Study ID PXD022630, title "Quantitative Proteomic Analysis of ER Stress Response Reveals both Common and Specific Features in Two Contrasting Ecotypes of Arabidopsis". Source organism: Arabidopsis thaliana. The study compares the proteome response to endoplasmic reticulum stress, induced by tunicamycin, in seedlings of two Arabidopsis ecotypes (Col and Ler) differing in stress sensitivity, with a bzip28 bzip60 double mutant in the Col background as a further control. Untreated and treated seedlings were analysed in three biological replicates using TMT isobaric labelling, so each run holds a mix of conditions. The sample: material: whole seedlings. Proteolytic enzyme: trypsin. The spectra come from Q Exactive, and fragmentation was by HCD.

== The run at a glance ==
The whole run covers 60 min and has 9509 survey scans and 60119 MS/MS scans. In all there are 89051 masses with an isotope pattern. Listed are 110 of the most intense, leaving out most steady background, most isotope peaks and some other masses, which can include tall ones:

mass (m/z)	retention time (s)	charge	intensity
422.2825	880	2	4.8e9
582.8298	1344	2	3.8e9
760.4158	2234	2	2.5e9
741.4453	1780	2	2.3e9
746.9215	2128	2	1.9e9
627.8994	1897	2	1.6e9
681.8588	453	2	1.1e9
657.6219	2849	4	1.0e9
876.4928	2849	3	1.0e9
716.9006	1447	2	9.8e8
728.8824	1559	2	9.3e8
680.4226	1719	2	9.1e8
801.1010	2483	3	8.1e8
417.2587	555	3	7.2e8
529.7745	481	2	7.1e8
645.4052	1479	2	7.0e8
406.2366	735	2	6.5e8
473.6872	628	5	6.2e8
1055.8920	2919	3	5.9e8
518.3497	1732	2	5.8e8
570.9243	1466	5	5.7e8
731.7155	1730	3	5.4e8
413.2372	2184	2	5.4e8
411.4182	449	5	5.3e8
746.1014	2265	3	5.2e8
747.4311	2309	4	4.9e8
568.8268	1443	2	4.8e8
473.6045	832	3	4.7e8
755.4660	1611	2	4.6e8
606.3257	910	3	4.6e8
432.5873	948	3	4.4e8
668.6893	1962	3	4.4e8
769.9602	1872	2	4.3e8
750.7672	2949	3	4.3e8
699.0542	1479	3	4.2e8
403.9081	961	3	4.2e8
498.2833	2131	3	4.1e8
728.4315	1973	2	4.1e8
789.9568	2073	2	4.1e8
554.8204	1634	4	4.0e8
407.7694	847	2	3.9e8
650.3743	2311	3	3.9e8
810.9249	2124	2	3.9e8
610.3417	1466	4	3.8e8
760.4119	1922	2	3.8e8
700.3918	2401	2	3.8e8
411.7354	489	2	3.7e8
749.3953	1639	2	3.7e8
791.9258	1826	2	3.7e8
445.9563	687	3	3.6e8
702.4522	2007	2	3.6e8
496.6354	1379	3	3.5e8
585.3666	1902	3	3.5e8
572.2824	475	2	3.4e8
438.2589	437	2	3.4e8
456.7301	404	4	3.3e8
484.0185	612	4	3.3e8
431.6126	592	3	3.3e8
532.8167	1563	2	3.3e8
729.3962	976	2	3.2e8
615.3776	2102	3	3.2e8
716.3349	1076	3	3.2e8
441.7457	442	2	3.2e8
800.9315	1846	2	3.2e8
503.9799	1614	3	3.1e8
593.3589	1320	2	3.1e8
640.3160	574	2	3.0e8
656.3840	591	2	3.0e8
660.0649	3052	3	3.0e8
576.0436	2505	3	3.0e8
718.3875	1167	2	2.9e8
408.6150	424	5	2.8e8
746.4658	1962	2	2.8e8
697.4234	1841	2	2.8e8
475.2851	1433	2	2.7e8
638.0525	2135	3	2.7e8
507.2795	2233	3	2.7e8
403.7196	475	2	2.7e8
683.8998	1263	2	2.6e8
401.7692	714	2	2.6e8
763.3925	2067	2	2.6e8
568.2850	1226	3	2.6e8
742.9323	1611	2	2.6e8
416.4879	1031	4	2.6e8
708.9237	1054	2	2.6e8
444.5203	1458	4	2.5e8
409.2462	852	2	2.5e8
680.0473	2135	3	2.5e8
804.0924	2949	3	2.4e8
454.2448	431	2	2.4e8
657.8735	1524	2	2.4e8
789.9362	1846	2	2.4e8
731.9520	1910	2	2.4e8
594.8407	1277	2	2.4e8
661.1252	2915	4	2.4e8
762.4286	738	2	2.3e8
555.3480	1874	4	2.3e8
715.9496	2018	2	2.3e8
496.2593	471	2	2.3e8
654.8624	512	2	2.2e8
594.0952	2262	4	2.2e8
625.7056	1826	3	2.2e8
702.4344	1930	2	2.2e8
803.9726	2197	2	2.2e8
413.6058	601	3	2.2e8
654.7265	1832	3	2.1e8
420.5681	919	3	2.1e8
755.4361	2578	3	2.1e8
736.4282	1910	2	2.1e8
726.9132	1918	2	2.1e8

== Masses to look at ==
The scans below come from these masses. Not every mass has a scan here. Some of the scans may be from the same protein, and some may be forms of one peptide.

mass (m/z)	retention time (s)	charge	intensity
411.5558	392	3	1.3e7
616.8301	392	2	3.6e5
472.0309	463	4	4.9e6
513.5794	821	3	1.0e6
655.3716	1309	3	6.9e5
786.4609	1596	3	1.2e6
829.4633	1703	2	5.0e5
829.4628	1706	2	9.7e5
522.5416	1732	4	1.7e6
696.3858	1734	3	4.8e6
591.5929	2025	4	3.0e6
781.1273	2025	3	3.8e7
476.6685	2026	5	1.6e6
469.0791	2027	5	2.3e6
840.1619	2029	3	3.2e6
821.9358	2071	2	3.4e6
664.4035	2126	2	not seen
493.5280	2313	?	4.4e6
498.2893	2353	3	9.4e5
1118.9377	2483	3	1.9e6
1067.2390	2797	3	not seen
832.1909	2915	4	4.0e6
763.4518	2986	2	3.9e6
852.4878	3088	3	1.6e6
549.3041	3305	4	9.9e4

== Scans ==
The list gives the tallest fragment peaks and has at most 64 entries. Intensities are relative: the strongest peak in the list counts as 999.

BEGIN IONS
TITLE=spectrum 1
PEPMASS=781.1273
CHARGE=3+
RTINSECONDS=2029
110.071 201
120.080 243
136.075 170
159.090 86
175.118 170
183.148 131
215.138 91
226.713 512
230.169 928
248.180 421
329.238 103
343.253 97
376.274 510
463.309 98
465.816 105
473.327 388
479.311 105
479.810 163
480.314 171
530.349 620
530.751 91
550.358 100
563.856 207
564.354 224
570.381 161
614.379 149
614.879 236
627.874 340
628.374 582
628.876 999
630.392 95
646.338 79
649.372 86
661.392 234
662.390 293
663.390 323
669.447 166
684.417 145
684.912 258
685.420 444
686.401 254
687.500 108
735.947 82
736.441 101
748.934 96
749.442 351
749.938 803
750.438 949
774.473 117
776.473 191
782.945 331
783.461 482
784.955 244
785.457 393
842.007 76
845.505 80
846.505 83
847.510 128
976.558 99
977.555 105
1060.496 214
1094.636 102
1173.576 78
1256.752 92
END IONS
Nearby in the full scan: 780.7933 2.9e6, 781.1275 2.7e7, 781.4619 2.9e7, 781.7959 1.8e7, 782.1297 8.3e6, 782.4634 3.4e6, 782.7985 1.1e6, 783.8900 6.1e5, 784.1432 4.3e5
Candidate sequences: {"[TMT6plex]-VK[TMT6plex]PSSPAELEALMGPK[TMT6plex]": "very high, 99%"}
Peaks accounted for:
whole tag	230.169
y3	530.349
y1	376.274
y2	473.327
b8++	627.874
y4	661.392
b9++	684.417
y5	774.473
b5++	479.311
b1	329.238
b10++	748.934
y6 isotope	846.505
y6	845.505

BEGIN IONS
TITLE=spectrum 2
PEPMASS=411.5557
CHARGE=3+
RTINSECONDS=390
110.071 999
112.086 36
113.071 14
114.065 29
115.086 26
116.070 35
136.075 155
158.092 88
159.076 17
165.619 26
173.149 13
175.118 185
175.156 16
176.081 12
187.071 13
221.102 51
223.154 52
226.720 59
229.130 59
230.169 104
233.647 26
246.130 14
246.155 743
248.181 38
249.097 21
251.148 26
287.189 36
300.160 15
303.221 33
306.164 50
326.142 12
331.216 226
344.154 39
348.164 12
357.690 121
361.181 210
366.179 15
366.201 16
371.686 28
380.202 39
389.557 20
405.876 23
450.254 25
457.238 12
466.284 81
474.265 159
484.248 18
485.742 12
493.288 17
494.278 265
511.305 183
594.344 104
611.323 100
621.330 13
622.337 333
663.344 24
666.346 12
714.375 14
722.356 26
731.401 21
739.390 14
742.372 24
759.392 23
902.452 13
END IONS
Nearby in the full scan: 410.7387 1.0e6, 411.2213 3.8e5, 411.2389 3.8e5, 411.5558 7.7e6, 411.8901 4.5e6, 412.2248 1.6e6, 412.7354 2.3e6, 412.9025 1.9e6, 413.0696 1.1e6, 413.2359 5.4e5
Candidate sequences: {"[TMT6plex]-TYQHIDAR": "very high, 99%"}
Peaks accounted for:
imm. H	110.071
y2	246.155
b3	622.337
b2	494.278
b1	331.216
y3	361.181
y1	175.118
y4	474.265
imm. Y	136.075
whole tag	230.169
a3	594.344
y5	611.323
y1-NH3	158.092
a2	466.284
y2-NH3	229.130
internal-HI-CO	223.154
y5++	306.164
b4++	380.202
y3-NH3	344.154
imm. R-NH3	112.086
a1	303.221
b4-NH3++	371.686
internal-HI	251.148
y6-NH3	722.356
b4-NH3	742.372
b4	759.392
p-NH3+++	405.876
a4	731.401
internal-DA-CO	159.076
internal-HID	366.179
internal-DA	187.071
y7	902.452
b6-NH3++	485.742
y4-NH3	457.238

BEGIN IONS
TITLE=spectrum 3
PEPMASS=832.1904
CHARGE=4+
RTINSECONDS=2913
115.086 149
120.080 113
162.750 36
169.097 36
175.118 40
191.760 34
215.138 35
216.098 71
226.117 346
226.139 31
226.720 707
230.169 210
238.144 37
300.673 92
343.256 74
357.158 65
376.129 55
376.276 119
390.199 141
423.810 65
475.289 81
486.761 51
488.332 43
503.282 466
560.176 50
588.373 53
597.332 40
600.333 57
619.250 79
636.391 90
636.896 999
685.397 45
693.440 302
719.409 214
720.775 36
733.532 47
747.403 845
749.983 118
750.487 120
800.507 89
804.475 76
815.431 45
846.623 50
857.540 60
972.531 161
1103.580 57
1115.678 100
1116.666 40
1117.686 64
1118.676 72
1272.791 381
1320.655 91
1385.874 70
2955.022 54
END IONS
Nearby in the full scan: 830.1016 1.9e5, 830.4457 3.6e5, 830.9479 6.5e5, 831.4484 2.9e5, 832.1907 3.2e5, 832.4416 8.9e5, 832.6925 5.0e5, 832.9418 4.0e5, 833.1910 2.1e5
Candidate sequences: {"[TMT6plex]-C[Carbamidomethyl]IPFPQMFDSC[Carbamidomethyl]NTLLPAEELK[TMT6plex]K[TMT6plex]": "very high, 99%"}
Peaks accounted for:
y7++	636.896
b4	747.403
b2	503.282
y7	1272.791
internal-PQ	226.117
y8++	693.440
a4	719.409
whole tag	230.169
b1	390.199
y9++ isotope	750.487
y1	376.276
y9++	749.983
imm. F	120.080
y10++	800.507
a2	475.289
internal-PQMFD	619.250
internal-NT	216.098
y8	1385.874
internal-PQM	357.158
y3++	423.810
y11++	857.540
b3	600.333
internal-C[Carbamidomethyl]NT	376.129
y6++	588.373
y3	846.623
y2	733.532
y4++	488.332
internal-PA	169.097
internal-TL	215.138

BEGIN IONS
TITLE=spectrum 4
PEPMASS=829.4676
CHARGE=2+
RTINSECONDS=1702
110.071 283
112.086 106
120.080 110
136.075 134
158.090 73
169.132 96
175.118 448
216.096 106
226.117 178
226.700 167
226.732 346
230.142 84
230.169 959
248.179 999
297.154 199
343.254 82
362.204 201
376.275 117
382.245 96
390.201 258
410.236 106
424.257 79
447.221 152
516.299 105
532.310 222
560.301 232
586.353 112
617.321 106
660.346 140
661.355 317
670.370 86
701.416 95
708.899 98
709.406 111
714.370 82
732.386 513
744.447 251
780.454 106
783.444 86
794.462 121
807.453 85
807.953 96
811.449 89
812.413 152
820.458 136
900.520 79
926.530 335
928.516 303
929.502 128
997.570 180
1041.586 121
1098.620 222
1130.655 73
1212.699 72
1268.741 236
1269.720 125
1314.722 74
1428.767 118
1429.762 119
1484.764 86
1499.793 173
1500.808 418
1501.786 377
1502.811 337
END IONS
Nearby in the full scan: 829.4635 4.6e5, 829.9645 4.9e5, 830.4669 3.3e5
Candidate sequences: {"[TMT6plex]-C[Carbamidomethyl]GLTAPVLNTGIGR": "high, 90%"}
Peaks accounted for:
whole tag	230.169
b5	732.386
y1	175.118
y9	926.530
b4	661.355
b7	928.516
b1	390.201
y13	1268.741
b3	560.301
y11	1098.620
a3	532.310
a1	362.204
y10	997.570
b2	447.221
p-H2O++	820.458
b8	1041.586
imm. R-NH3	112.086
y6	617.321
b5-H2O	714.370
internal-PVLN	424.257
a7	900.520
y1-NH3	158.090

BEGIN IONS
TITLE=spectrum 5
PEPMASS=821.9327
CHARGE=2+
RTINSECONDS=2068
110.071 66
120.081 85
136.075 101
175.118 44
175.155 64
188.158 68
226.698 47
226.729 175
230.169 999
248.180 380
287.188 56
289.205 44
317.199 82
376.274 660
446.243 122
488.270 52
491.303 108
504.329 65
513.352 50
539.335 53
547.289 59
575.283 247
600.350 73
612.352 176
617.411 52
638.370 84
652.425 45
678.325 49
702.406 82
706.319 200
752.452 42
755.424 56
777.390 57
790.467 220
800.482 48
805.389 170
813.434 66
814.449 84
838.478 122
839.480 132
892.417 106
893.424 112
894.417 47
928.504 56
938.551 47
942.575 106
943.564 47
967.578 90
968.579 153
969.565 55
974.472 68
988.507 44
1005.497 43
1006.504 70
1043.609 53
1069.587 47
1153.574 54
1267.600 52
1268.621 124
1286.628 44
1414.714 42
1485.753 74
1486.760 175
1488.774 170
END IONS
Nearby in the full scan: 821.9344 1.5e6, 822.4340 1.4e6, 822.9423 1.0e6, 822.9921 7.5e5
Candidate sequences: {"[TMT6plex]-SEEMVSLFDK[TMT6plex]": "high, 90%"}
Peaks accounted for:
whole tag	230.169
y1	376.274
b3	575.283
b4	706.319
b5	805.389
y5 isotope	839.480
y5	838.478
b2	446.243
b6 isotope	893.424
y2	491.303
b6	892.417
imm. F	120.081
y3	638.370
b1	317.199
p-NH3++	813.434
a3	547.289
a5	777.390
b9	1267.600
a4	678.325
b6 2nd isotope	894.417
a1	289.205
b7	1005.497

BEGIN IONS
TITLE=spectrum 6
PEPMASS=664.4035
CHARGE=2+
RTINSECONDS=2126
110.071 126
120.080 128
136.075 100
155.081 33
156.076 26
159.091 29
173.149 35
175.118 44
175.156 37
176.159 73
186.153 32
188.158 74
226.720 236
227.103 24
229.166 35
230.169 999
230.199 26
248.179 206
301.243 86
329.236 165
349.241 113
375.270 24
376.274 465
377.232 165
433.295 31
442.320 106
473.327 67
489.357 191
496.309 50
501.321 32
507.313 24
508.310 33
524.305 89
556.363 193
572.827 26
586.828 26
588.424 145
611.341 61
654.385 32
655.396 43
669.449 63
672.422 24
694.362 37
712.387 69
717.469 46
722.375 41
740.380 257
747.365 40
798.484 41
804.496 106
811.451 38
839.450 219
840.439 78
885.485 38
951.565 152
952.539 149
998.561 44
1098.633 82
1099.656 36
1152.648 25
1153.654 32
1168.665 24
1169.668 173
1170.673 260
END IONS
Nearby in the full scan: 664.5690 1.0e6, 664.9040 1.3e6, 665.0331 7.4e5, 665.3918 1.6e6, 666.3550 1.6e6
Candidate sequences: {"[TMT6plex]-FFSEVIK[TMT6plex]": "very high, 99%"}
Peaks accounted for:
whole tag	230.169
y1	376.274
b4	740.380
b5	839.450
y2	489.357
b1	377.232
y6	951.565
b6	952.539
y3	588.424
imm. F	120.080
a1	349.241
y5	804.496
b2	524.305
b5 isotope	840.439
a4	712.387
b3	611.341
a2	496.309
y4	717.469
p-H2O++	655.396
b4-H2O	722.375
a5	811.451

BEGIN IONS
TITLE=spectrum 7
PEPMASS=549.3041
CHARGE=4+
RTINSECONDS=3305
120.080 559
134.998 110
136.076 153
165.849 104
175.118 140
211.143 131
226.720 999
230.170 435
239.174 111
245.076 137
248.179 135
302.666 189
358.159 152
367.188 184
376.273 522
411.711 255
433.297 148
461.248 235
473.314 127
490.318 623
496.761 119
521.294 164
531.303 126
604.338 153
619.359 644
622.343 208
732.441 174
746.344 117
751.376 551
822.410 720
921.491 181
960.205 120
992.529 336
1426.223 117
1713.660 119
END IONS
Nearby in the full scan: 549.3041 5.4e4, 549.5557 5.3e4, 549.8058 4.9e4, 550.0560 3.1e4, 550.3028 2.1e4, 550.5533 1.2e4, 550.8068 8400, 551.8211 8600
Candidate sequences: {"[TMT6plex]-GSFTEAVALIDEIENK[TMT6plex]": "very high, 99%"}
Peaks accounted for:
b6	822.410
y3	619.359
y2	490.318
imm. F	120.080
b5	751.376
y1	376.273
whole tag	230.170
b8	992.529
b4	622.343
b7	921.491
y4	732.441
b3	521.294
b4-H2O	604.338
internal-IDE	358.159
internal-DE	245.076

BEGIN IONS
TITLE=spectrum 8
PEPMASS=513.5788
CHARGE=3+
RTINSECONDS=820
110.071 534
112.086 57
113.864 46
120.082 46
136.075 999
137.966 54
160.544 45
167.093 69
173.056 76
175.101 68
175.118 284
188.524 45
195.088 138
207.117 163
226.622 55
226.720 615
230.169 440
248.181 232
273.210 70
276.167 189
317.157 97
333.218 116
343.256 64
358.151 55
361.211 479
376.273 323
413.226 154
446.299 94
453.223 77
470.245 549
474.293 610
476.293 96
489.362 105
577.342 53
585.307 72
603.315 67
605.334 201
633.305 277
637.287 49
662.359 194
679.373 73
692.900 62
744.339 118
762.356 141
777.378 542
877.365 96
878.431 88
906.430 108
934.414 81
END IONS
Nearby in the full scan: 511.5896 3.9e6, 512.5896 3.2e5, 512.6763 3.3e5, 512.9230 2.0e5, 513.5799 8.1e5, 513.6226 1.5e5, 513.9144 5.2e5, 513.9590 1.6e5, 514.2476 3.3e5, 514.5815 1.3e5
Candidate sequences: {"[TMT6plex]-MLMGDEYGHTR": "very high, 99%"}
Peaks accounted for:
imm. Y	136.075
b2	474.293
y4	470.245
b5	777.378
imm. H	110.071
b1	361.211
whole tag	230.169
y1	175.118
y5	633.305
b3	605.334
b4	662.359
y2	276.167
y3++	207.117
y3	413.226
y6	762.356
internal-GH	195.088
y6-H2O	744.339
a1	333.218
b6	906.430
y5++	317.157
y7	877.365
a2	446.299
a6	878.431
y8	934.414
y4-NH3	453.223
internal-GD	173.056
internal-GH-CO	167.093
imm. R-NH3	112.086
y4-H2O++	226.622
internal-YGH	358.151
a3	577.342

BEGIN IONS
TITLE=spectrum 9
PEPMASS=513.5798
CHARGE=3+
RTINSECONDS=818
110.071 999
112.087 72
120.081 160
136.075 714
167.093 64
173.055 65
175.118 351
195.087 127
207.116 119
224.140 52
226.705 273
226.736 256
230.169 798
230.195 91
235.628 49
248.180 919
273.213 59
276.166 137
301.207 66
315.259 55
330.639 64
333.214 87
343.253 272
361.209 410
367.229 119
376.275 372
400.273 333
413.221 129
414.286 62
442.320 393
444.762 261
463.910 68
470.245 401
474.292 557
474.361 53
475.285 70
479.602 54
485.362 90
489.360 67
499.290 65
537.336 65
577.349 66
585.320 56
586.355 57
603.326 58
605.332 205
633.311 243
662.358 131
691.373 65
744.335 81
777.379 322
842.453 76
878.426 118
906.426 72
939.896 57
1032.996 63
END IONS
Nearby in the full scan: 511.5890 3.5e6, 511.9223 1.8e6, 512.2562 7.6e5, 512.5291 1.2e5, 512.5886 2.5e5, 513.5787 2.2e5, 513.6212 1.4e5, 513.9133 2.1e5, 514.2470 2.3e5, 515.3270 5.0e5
Same precursor as scan 8 and at about the same time. Recurring here: scan 8's b5, b6, y1, y2, y3, y3++, y4 and y5.
Candidate sequences: {"[TMT6plex]-MLMGDEYGHTR": "very high, 99%"}
Peaks accounted for:
imm. H	110.071
whole tag	230.169
imm. Y	136.075
b2	474.292
b1	361.209
y4	470.245
y1	175.118
b5	777.379
y5	633.311
b3	605.332
y2	276.166
b4	662.358
y3	413.221
internal-GH	195.087
y3++	207.116
a6	878.426
a1	333.214
y6-H2O	744.335
imm. R-NH3	112.087
b6	906.426
internal-GD	173.055
internal-GH-CO	167.093
y4++	235.628

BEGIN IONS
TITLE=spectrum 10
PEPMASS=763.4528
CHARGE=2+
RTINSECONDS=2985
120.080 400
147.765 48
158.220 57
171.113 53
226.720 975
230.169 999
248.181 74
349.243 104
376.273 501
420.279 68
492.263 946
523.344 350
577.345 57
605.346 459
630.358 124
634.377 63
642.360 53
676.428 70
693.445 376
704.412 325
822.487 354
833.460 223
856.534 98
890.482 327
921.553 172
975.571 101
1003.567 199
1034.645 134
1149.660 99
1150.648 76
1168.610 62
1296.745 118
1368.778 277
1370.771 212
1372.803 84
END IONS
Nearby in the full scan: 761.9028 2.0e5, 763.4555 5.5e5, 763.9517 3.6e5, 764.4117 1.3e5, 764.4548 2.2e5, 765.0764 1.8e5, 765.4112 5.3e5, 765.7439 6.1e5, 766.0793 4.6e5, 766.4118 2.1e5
Candidate sequences: {"[TMT6plex]-FDLVEGIFK[TMT6plex]": "very high, 99%"}
Peaks accounted for:
whole tag	230.169
b2	492.263
y1	376.273
b3	605.346
imm. F	120.080
y4	693.445
y5	822.487
y2	523.344
b6	890.482
b4	704.412
b5	833.460
b7	1003.567
y6	921.553
y7	1034.645
a1	349.243
a7	975.571
y8	1149.660
b8	1150.648
y4-NH3	676.428
a3	577.345
internal-GI	171.113

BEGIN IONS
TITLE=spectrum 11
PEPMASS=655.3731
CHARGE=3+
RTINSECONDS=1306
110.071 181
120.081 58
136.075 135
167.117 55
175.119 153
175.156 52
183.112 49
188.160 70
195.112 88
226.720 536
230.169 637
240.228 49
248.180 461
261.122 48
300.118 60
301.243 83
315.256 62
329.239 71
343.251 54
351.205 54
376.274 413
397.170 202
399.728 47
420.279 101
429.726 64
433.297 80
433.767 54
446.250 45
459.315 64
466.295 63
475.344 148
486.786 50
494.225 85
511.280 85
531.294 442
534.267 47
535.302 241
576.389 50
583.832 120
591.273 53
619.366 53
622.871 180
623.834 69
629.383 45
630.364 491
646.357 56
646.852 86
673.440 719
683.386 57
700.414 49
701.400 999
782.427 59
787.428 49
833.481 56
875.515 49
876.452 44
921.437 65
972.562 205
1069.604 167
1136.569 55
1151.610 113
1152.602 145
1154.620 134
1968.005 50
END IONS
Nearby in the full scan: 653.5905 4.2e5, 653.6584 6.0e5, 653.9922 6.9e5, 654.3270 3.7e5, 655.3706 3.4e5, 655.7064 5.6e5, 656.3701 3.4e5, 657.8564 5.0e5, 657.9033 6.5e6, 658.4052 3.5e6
Candidate sequences: {"[TMT6plex]-VSDVAPPPPSDPTVK[TMT6plex]": "very high, 99%"}
Peaks accounted for:
b5	701.400
y4	673.440
whole tag	230.169
b4	630.364
b3	531.294
y1	376.274
y8++	535.302
y7	972.562
internal-PPSD	397.170
y8	1069.604
y2	475.344
y9++	583.832
internal-PP	195.112
internal-PPPSD	494.225
a1	301.243
b1	329.239
internal-PSD	300.118
b5-H2O	683.386
internal-PP-CO	167.117
internal-PPPPSD	591.273
y7++	486.786
y3	576.389

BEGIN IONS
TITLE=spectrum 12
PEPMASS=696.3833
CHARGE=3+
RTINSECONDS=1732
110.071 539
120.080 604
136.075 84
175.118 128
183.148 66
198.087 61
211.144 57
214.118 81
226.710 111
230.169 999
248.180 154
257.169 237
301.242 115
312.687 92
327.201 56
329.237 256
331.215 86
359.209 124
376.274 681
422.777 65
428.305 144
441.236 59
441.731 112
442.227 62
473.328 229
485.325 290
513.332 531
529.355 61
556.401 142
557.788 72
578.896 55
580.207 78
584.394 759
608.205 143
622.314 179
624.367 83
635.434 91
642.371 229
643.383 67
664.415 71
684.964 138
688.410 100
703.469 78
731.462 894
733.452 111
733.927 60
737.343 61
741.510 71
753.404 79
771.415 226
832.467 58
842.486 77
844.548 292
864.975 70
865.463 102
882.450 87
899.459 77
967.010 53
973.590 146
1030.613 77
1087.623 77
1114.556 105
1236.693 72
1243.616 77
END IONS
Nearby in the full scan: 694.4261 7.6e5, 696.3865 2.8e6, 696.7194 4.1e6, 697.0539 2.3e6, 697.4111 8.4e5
Candidate sequences: {"[TMT6plex]-VVGVFLEGGTQEEHK[TMT6plex]": "very high, 99%"}
Peaks accounted for:
whole tag	230.169
b5	731.462
b4	584.394
y1	376.274
imm. F	120.080
imm. H	110.071
y2	513.332
b6	844.548
b3	485.325
b1	329.237
y2++	257.169
y3	642.371
y4	771.415
y9++	622.314
b7	973.590
b2	428.305
a4	556.401
a1	301.242
y5-NH3++	441.731
y8	1114.556
y3-H2O++	312.687
y5-NH3	882.450
y3-H2O	624.367
y4-H2O	753.404
a5	703.469
y5	899.459
y9	1243.616
b8	1030.613
b9	1087.623
y8++	557.788
y3 isotope	643.383
y5-NH3++ isotope	442.227
y5-H2O++	441.236

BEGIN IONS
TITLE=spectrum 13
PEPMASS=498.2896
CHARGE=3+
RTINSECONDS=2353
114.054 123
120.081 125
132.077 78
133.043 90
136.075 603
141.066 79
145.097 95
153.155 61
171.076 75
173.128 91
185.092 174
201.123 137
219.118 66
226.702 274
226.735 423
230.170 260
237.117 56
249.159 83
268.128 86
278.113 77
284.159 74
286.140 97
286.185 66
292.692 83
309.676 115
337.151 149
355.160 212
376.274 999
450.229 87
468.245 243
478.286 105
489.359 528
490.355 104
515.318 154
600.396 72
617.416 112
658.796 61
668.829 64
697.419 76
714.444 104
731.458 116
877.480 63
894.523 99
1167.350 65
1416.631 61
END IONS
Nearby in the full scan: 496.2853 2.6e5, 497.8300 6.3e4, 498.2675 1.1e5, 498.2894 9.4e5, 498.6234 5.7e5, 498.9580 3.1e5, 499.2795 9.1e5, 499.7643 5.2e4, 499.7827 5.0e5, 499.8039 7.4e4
Candidate sequences: {"[Acetyl]-AATSLLYNQLK[TMT6plex]": "very high, 99%"}
Peaks accounted for:
y1	376.274
imm. Y	136.075
y2	489.359
whole tag	230.170
b5-H2O	468.245
b4-H2O	355.160
b2	185.092
internal-SL	201.123
b1	114.054
y4	731.458
y3	617.416
y2 isotope	490.355
y5	894.523
b3	286.140
internal-SL-CO	173.128
b3-H2O	268.128
internal-YN	278.113
y3-NH3	600.396

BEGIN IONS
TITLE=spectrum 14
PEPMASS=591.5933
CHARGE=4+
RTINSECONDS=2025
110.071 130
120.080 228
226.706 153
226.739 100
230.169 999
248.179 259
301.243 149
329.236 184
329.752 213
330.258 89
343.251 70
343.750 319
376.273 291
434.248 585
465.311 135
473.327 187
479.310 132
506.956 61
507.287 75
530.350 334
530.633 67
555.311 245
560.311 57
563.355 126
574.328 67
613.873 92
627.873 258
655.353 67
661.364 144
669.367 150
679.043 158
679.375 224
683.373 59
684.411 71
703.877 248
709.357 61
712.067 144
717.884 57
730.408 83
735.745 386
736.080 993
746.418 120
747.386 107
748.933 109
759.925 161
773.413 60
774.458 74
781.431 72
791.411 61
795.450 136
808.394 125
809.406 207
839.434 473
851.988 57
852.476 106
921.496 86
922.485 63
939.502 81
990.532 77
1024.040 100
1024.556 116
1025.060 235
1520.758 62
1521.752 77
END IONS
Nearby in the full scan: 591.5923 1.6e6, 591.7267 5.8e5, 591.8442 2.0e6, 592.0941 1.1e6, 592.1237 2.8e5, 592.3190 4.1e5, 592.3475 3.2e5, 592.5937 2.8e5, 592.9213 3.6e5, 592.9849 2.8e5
Relative to scan 1, this peptide measures about 21.98 Da heavier. Shared peaks include that scan's b1, b5++, b8++, b9++, y1, y2 and y3. Moved by the same mass, divided by the ion's charge: that scan's b10++ to 759.925.
Candidate sequences: {"[TMT6plex]-VK[TMT6plex]PSSPAELEALMGPK[TMT6plex] + a sodium ion in place of a proton (+21.982 Da) (site open)": "high, 90%"}
Peaks accounted for:
whole tag	230.169
y14++	839.434
y3	530.350
b2++	343.750
y1	376.273
b8++	627.873
y11++	703.877
y8++	555.311
y15+++ isotope	679.375
y2	473.327
b1	329.236
b10++	759.925
y15+++	679.043
a1	301.243
b11++	795.450
b5++	479.310
b7++	563.355
y12++	747.386
b12++ isotope	852.476
b9++	684.411
y10++	655.353
b12++	851.988

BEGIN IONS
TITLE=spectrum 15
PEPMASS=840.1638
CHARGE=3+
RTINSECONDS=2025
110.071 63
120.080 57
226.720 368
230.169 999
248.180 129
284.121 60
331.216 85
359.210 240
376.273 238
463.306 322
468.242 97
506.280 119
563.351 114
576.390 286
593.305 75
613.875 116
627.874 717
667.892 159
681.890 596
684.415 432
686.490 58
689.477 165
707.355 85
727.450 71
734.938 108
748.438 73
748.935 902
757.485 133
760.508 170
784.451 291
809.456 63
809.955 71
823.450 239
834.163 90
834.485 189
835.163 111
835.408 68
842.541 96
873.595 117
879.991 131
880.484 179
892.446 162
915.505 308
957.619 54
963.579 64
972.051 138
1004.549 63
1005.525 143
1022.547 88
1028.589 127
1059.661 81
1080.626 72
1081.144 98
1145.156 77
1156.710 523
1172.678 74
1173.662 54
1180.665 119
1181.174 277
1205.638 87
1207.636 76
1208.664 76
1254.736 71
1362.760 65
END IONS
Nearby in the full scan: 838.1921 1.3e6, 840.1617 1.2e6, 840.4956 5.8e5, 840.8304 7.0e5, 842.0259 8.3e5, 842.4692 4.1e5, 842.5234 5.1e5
Candidate sequences: {"[TMT6plex]-EFSNQGLK[TMT6plex]PGELAIISK[TMT6plex]": "very high, 99%"}
Peaks accounted for:
whole tag	230.169
b8++	681.890
y9	1156.710
y2	463.306
b13++	915.505
y3	576.390
b1	359.210
b11++	823.450
y1	376.273
p-NH3+++	834.485
b12++ isotope	880.484
y5	760.508
y4	689.477
b6	892.446
b7	1005.525
b14++	972.051
y10++	757.485
b12++	879.991
b15++	1028.589
b2	506.280
y6	873.595
y16++ isotope	1081.144
internal-PGELA	468.242
y12++	842.541
p-H2O+++	834.163
b4	707.355
a1	331.216
y8	1059.661
b3	593.305
y16++	1080.626
b5	835.408
b8	1362.760
y14++	963.579
internal-PGE	284.121
imm. F	120.080

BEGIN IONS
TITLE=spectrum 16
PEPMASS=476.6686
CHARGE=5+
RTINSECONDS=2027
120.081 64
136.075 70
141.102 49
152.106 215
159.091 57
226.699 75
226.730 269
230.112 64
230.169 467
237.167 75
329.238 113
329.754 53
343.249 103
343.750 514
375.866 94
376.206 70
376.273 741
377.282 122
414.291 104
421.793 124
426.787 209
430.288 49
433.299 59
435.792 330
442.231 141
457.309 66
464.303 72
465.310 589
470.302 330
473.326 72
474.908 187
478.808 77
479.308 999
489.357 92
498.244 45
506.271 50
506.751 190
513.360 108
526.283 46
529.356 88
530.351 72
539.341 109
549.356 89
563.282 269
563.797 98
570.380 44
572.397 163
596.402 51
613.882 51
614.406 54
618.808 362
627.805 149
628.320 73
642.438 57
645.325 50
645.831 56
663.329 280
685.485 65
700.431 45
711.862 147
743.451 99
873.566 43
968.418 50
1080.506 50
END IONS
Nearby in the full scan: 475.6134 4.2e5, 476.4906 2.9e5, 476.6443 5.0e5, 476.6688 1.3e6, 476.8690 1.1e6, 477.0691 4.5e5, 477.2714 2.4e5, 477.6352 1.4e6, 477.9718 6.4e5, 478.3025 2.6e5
Compared with scan 1, this peptide measures about 37.95 Da heavier. Shared peaks include scan 1's b1, b5++, y1, y2 and y3.
Candidate sequences: {"[TMT6plex]-VK[TMT6plex]PSSPAELEALMGPK[TMT6plex], carrying a calcium ion in place of two protons (+37.947 Da) at an undetermined site": "high, 90%"}
Peaks accounted for:
b5++	479.308
y1	376.273
b2++	343.750
whole tag	230.169
y9-H2O++	618.808
b4++	435.792
b5-H2O++	470.302
y10++	663.329
b4-H2O++	426.787
y7++	506.751
y11++	711.862
y1 isotope	377.282
b1	329.238
y2++	237.167
y2	473.326
y3	530.351
y7-NH3++	498.244

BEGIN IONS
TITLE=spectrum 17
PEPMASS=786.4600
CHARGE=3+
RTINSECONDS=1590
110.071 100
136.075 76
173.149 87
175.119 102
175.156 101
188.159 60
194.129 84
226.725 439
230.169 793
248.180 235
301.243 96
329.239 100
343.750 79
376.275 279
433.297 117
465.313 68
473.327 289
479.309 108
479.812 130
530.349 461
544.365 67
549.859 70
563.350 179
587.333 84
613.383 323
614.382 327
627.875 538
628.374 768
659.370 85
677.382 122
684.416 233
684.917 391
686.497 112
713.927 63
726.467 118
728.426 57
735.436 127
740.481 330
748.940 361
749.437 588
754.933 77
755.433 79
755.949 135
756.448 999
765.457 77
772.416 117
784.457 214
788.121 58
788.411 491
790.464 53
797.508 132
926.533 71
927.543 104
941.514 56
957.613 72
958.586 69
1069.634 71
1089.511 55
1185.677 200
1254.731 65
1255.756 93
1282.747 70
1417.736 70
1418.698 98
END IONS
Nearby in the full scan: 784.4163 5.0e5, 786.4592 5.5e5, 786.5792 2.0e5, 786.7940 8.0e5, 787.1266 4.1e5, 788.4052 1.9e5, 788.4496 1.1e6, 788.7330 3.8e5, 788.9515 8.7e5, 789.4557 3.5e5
Compared with scan 1, the neutral mass is about 16.00 Da heavier. Recurring here: that scan's b1, b5++, b8++, b9++, b10++, y1, y2 and y3. Moved by the same mass: that scan's y4 to 677.382, y5 to 790.464.
Candidate sequences: {"[TMT6plex]-VK[TMT6plex]PSSPAELEALM[Oxidation]GPK[TMT6plex]": "very high, 99%"}
Peaks accounted for:
whole tag	230.169
b8++ isotope	628.374
b10++ isotope	749.437
b8++	627.875
y3	530.349
b10++	748.940
y4-CH4SO	613.383
y2	473.327
y1	376.275
b9++	684.416
b11++	784.457
b7++	563.350
y6-CH4SO	797.508
b5++ isotope	479.812
y4	677.382
y5-CH4SO	726.467
b2	686.497
b5++	479.309
b1	329.239
a1	301.243
y4-H2O	659.370
b2++	343.750
b5	957.613
b8	1254.731
y5	790.464

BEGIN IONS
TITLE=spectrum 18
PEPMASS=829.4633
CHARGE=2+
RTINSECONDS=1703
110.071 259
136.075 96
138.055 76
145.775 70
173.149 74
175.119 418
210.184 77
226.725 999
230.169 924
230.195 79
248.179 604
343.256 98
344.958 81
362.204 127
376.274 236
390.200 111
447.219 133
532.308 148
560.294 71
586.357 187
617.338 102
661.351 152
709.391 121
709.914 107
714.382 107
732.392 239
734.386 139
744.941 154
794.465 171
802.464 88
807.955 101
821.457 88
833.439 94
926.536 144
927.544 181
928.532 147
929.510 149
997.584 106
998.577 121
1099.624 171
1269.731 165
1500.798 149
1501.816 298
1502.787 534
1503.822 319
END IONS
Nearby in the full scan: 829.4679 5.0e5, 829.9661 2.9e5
Same precursor as scan 4 and at about the same time. Shared peaks include that scan's b2, b3, b4, b5, b7, y1, y9 and y10.
Candidate sequences: {"[TMT6plex]-C[Carbamidomethyl]GLTAPVLNTGIGR": "very high, 99%"}
Peaks accounted for:
whole tag	230.169
y1	175.119
b5	732.392
b4	661.351
a3	532.308
b7	928.532
y9	926.536
b2	447.219
a1	362.204
y10 isotope	998.577
b1	390.200
b5-H2O	714.382
y10	997.584
y6	617.338
b3	560.294

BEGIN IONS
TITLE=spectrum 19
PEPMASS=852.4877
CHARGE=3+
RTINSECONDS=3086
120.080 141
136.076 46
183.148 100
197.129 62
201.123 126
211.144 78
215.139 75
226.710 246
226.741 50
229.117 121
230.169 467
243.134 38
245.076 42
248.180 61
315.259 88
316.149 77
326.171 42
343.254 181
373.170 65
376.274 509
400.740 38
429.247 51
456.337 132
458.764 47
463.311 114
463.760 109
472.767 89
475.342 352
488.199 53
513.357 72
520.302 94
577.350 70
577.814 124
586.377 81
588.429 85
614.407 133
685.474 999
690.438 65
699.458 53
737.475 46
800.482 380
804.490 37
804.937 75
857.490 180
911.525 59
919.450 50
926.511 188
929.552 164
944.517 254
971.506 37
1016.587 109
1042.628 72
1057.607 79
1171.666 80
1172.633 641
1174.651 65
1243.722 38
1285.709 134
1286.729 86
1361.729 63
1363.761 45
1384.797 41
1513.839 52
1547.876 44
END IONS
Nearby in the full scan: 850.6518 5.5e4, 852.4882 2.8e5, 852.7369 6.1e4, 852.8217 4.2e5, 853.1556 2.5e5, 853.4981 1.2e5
Candidate sequences: {"[TMT6plex]-DMAIRQLNVLLSDHTSK[TMT6plex]R": "low, 55%", "anything else": "low, 45%"}
Peaks accounted for:
y8	1172.633
whole tag	230.169
b6	944.517
b6-H2O	926.511
y5	857.490
y9	1285.709
b8-NH3++	577.814
b6-H2O++	463.760
b7-H2O++	520.302
b6++	472.767
y9 isotope	1286.729
b8	1171.666
b7	1057.607
internal-LSD	316.149
y5++	429.247
y10	1384.797

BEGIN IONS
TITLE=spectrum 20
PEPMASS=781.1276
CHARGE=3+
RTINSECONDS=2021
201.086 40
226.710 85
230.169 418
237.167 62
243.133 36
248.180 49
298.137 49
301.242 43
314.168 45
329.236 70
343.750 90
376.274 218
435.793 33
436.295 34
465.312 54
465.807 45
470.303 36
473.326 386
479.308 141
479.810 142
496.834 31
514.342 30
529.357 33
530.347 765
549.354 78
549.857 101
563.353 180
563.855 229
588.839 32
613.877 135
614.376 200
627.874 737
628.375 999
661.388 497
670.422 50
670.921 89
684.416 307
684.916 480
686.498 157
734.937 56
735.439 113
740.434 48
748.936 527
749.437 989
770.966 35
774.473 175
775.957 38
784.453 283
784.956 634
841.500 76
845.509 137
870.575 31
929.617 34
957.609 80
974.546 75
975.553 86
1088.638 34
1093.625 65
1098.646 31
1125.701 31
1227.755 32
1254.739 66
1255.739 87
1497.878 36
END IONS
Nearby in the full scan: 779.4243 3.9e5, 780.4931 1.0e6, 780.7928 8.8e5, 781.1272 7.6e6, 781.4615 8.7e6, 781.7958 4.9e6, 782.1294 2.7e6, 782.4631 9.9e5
The same precursor as scan 1 and at about the same time. Recurring here: that scan's b9++, b10++, y1, y2, y3, y4, y5 and y6.
Candidate sequences: {"[TMT6plex]-VK[TMT6plex]PSSPAELEALMGPK[TMT6plex]": "very high, 99%"}
Peaks accounted for:
b8++ isotope	628.375
y3	530.347
b8++	627.874
b10++	748.936
y4	661.388
b9++ isotope	684.916
whole tag	230.169
y2	473.326
b9++	684.416
b11++	784.453
b7++ isotope	563.855
y1	376.274
b7++	563.353
y5	774.473
b2	686.498
b5++ isotope	479.810
b5++	479.308
y6	845.509
b2++	343.750
b8 isotope	1255.739
y7 isotope	975.553
b5	957.609
y7	974.546
b1	329.236
b8	1254.739
y2++	237.167
internal-PAE	298.137
internal-AEL	314.168
a1	301.242
internal-AE	201.086
b5-H2O++	470.303
internal-EL	243.133
a5	929.617
b4++ isotope	436.295
b4++	435.793
b4	870.575
b7	1125.701

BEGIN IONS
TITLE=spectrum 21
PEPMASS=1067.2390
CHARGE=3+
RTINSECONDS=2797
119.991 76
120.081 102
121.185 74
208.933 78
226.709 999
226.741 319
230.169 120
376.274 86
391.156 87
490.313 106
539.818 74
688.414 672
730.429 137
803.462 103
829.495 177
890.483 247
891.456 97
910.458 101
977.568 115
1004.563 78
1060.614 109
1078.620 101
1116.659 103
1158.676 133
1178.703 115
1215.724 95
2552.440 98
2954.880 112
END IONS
Candidate sequences: {"[TMT6plex]-ALAGTSVFTVSNTNNEFVLISDPTGGK[TMT6plex] at M+2": "high, 85%", "anything else": "very low, 15%"}
Peaks accounted for:
y5	688.414
y7	890.483
b7	829.495
b6	730.429
b10-H2O	1158.676
whole tag	230.169
y3	490.313
y9	1116.659
y6	803.462
imm. F	120.081
y10	1215.724
internal-NEF	391.156
y1	376.274

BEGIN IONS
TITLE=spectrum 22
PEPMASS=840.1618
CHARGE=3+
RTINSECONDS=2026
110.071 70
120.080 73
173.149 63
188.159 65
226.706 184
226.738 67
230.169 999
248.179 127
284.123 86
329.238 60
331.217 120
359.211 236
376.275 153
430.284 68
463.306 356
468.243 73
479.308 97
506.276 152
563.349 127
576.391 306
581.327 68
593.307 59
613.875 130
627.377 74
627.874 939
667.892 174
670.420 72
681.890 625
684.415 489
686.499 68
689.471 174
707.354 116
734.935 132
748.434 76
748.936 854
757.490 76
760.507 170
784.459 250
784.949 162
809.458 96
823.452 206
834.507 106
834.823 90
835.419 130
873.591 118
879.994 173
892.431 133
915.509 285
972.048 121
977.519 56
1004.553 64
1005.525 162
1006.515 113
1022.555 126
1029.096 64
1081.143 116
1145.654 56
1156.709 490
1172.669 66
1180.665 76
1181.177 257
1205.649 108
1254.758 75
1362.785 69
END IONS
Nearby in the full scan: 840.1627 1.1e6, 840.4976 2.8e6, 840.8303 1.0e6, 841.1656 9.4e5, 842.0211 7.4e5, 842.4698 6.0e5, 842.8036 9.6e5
Same precursor as scan 15 and at about the same time. Shared peaks include scan 15's y1, y2, y3, y4, y5, y6, y9 and y10++.
Candidate sequences: {"[TMT6plex]-EFSNQGLK[TMT6plex]PGELAIISK[TMT6plex]": "very high, 99%"}
Peaks accounted for:
whole tag	230.169
b8++	681.890
y9	1156.709
y2	463.306
y3	576.391
b13++	915.509
b1	359.211
b11++	823.452
y4	689.471
b12++	879.994
y5	760.507
b7	1005.525
y1	376.275
b2	506.276
b6	892.431
b5	835.419
b14++	972.048
a1	331.217
y6	873.591
b4	707.354
b7 isotope	1006.515
p-NH3+++	834.507
internal-PGE	284.123
y10++	757.490
imm. F	120.080
internal-PGELA	468.243
b8	1362.785
internal-PGELAI	581.327
b3	593.307
a7	977.519

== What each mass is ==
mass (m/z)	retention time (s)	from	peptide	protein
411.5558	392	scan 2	[TMT6plex]-TYQHIDAR	STR1 (or a close relative)
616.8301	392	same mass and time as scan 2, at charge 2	[TMT6plex]-TYQHIDAR	STR1 (or a close relative)
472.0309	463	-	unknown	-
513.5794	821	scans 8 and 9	[TMT6plex]-MLMGDEYGHTR	ISA3
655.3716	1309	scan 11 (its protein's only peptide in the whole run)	[TMT6plex]-VSDVAPPPPSDPTVK[TMT6plex]	At3g52120 (rests on one peptide)
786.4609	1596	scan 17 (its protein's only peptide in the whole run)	[TMT6plex]-VK[TMT6plex]PSSPAELEALM[Oxidation]GPK[TMT6plex]	GDH3 (rests on one peptide)
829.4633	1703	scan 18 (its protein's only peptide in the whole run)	[TMT6plex]-C[Carbamidomethyl]GLTAPVLNTGIGR	CDS5 (rests on one peptide)
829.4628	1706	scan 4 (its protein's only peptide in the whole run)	[TMT6plex]-C[Carbamidomethyl]GLTAPVLNTGIGR	CDS5 (rests on one peptide)
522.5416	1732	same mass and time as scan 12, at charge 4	[TMT6plex]-VVGVFLEGGTQEEHK[TMT6plex]	MDAR3
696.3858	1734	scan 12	[TMT6plex]-VVGVFLEGGTQEEHK[TMT6plex]	MDAR3
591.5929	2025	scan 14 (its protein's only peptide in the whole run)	[TMT6plex]-VK[TMT6plex]PSSPAELEALMGPK[TMT6plex] + a sodium ion in place of a proton (+21.982 Da) (site open)	GDH3 (rests on one peptide)
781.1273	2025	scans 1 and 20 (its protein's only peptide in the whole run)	[TMT6plex]-VK[TMT6plex]PSSPAELEALMGPK[TMT6plex]	GDH3 (rests on one peptide)
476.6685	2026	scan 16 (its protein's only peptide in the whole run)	[TMT6plex]-VK[TMT6plex]PSSPAELEALMGPK[TMT6plex] + a calcium ion in place of two protons (+37.947 Da) (site open)	GDH3 (rests on one peptide)
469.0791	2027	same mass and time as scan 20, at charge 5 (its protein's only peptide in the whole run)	[TMT6plex]-VK[TMT6plex]PSSPAELEALMGPK[TMT6plex]	GDH3 (rests on one peptide)
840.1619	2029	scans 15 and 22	[TMT6plex]-EFSNQGLK[TMT6plex]PGELAIISK[TMT6plex]	MDAR3
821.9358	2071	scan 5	[TMT6plex]-SEEMVSLFDK[TMT6plex]	At3g13160
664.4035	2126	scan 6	[TMT6plex]-FFSEVIK[TMT6plex]	ISA3
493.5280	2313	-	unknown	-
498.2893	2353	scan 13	[Acetyl]-AATSLLYNQLK[TMT6plex]	KDSA1
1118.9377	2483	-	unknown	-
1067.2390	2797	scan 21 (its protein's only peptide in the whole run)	[TMT6plex]-ALAGTSVFTVSNTNNEFVLISDPTGGK[TMT6plex] at M+2	TIC22 (rests on one peptide)
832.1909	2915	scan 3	[TMT6plex]-C[Carbamidomethyl]IPFPQMFDSC[Carbamidomethyl]NTLLPAEELK[TMT6plex]K[TMT6plex]	STR1
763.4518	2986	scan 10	[TMT6plex]-FDLVEGIFK[TMT6plex]	At3g13160
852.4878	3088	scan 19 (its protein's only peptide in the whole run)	[TMT6plex]-DMAIRQLNVLLSDHTSK[TMT6plex]R (uncertain)	hypothetical protein (A0A7G2FFR8), if the peptide is right (rests on one peptide)
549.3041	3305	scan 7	[TMT6plex]-GSFTEAVALIDEIENK[TMT6plex]	At3g13160

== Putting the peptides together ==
- Scans 2 and 3: 2 peptides of Thiosulfate/3-mercaptopyruvate sulfurtransferase 1, mitochondrial (STR1, O64530). These scans cover residues 262-269 and 295-316 of its 379 residues. 1 of the peptides could also come from a close relative.
- Scans 5, 7 and 10: 3 peptides of Small ribosomal subunit protein mS79 (rPPR3b) (At3g13160, Q9LK57). These scans cover residues 157-165, 191-206 and 263-272 of its 394 residues.
- Scans 6, 8 and 9: 2 peptides of Isoamylase 3, chloroplastic (ISA3, Q9M0S5). These scans cover residues 607-617 and 648-654 of its 764 residues.
- Scans 12, 15 and 22: 2 peptides of Monodehydroascorbate reductase 3 (MDAR3, Q9SR59). These scans cover residues 24-40 and 393-407 of its 441 residues.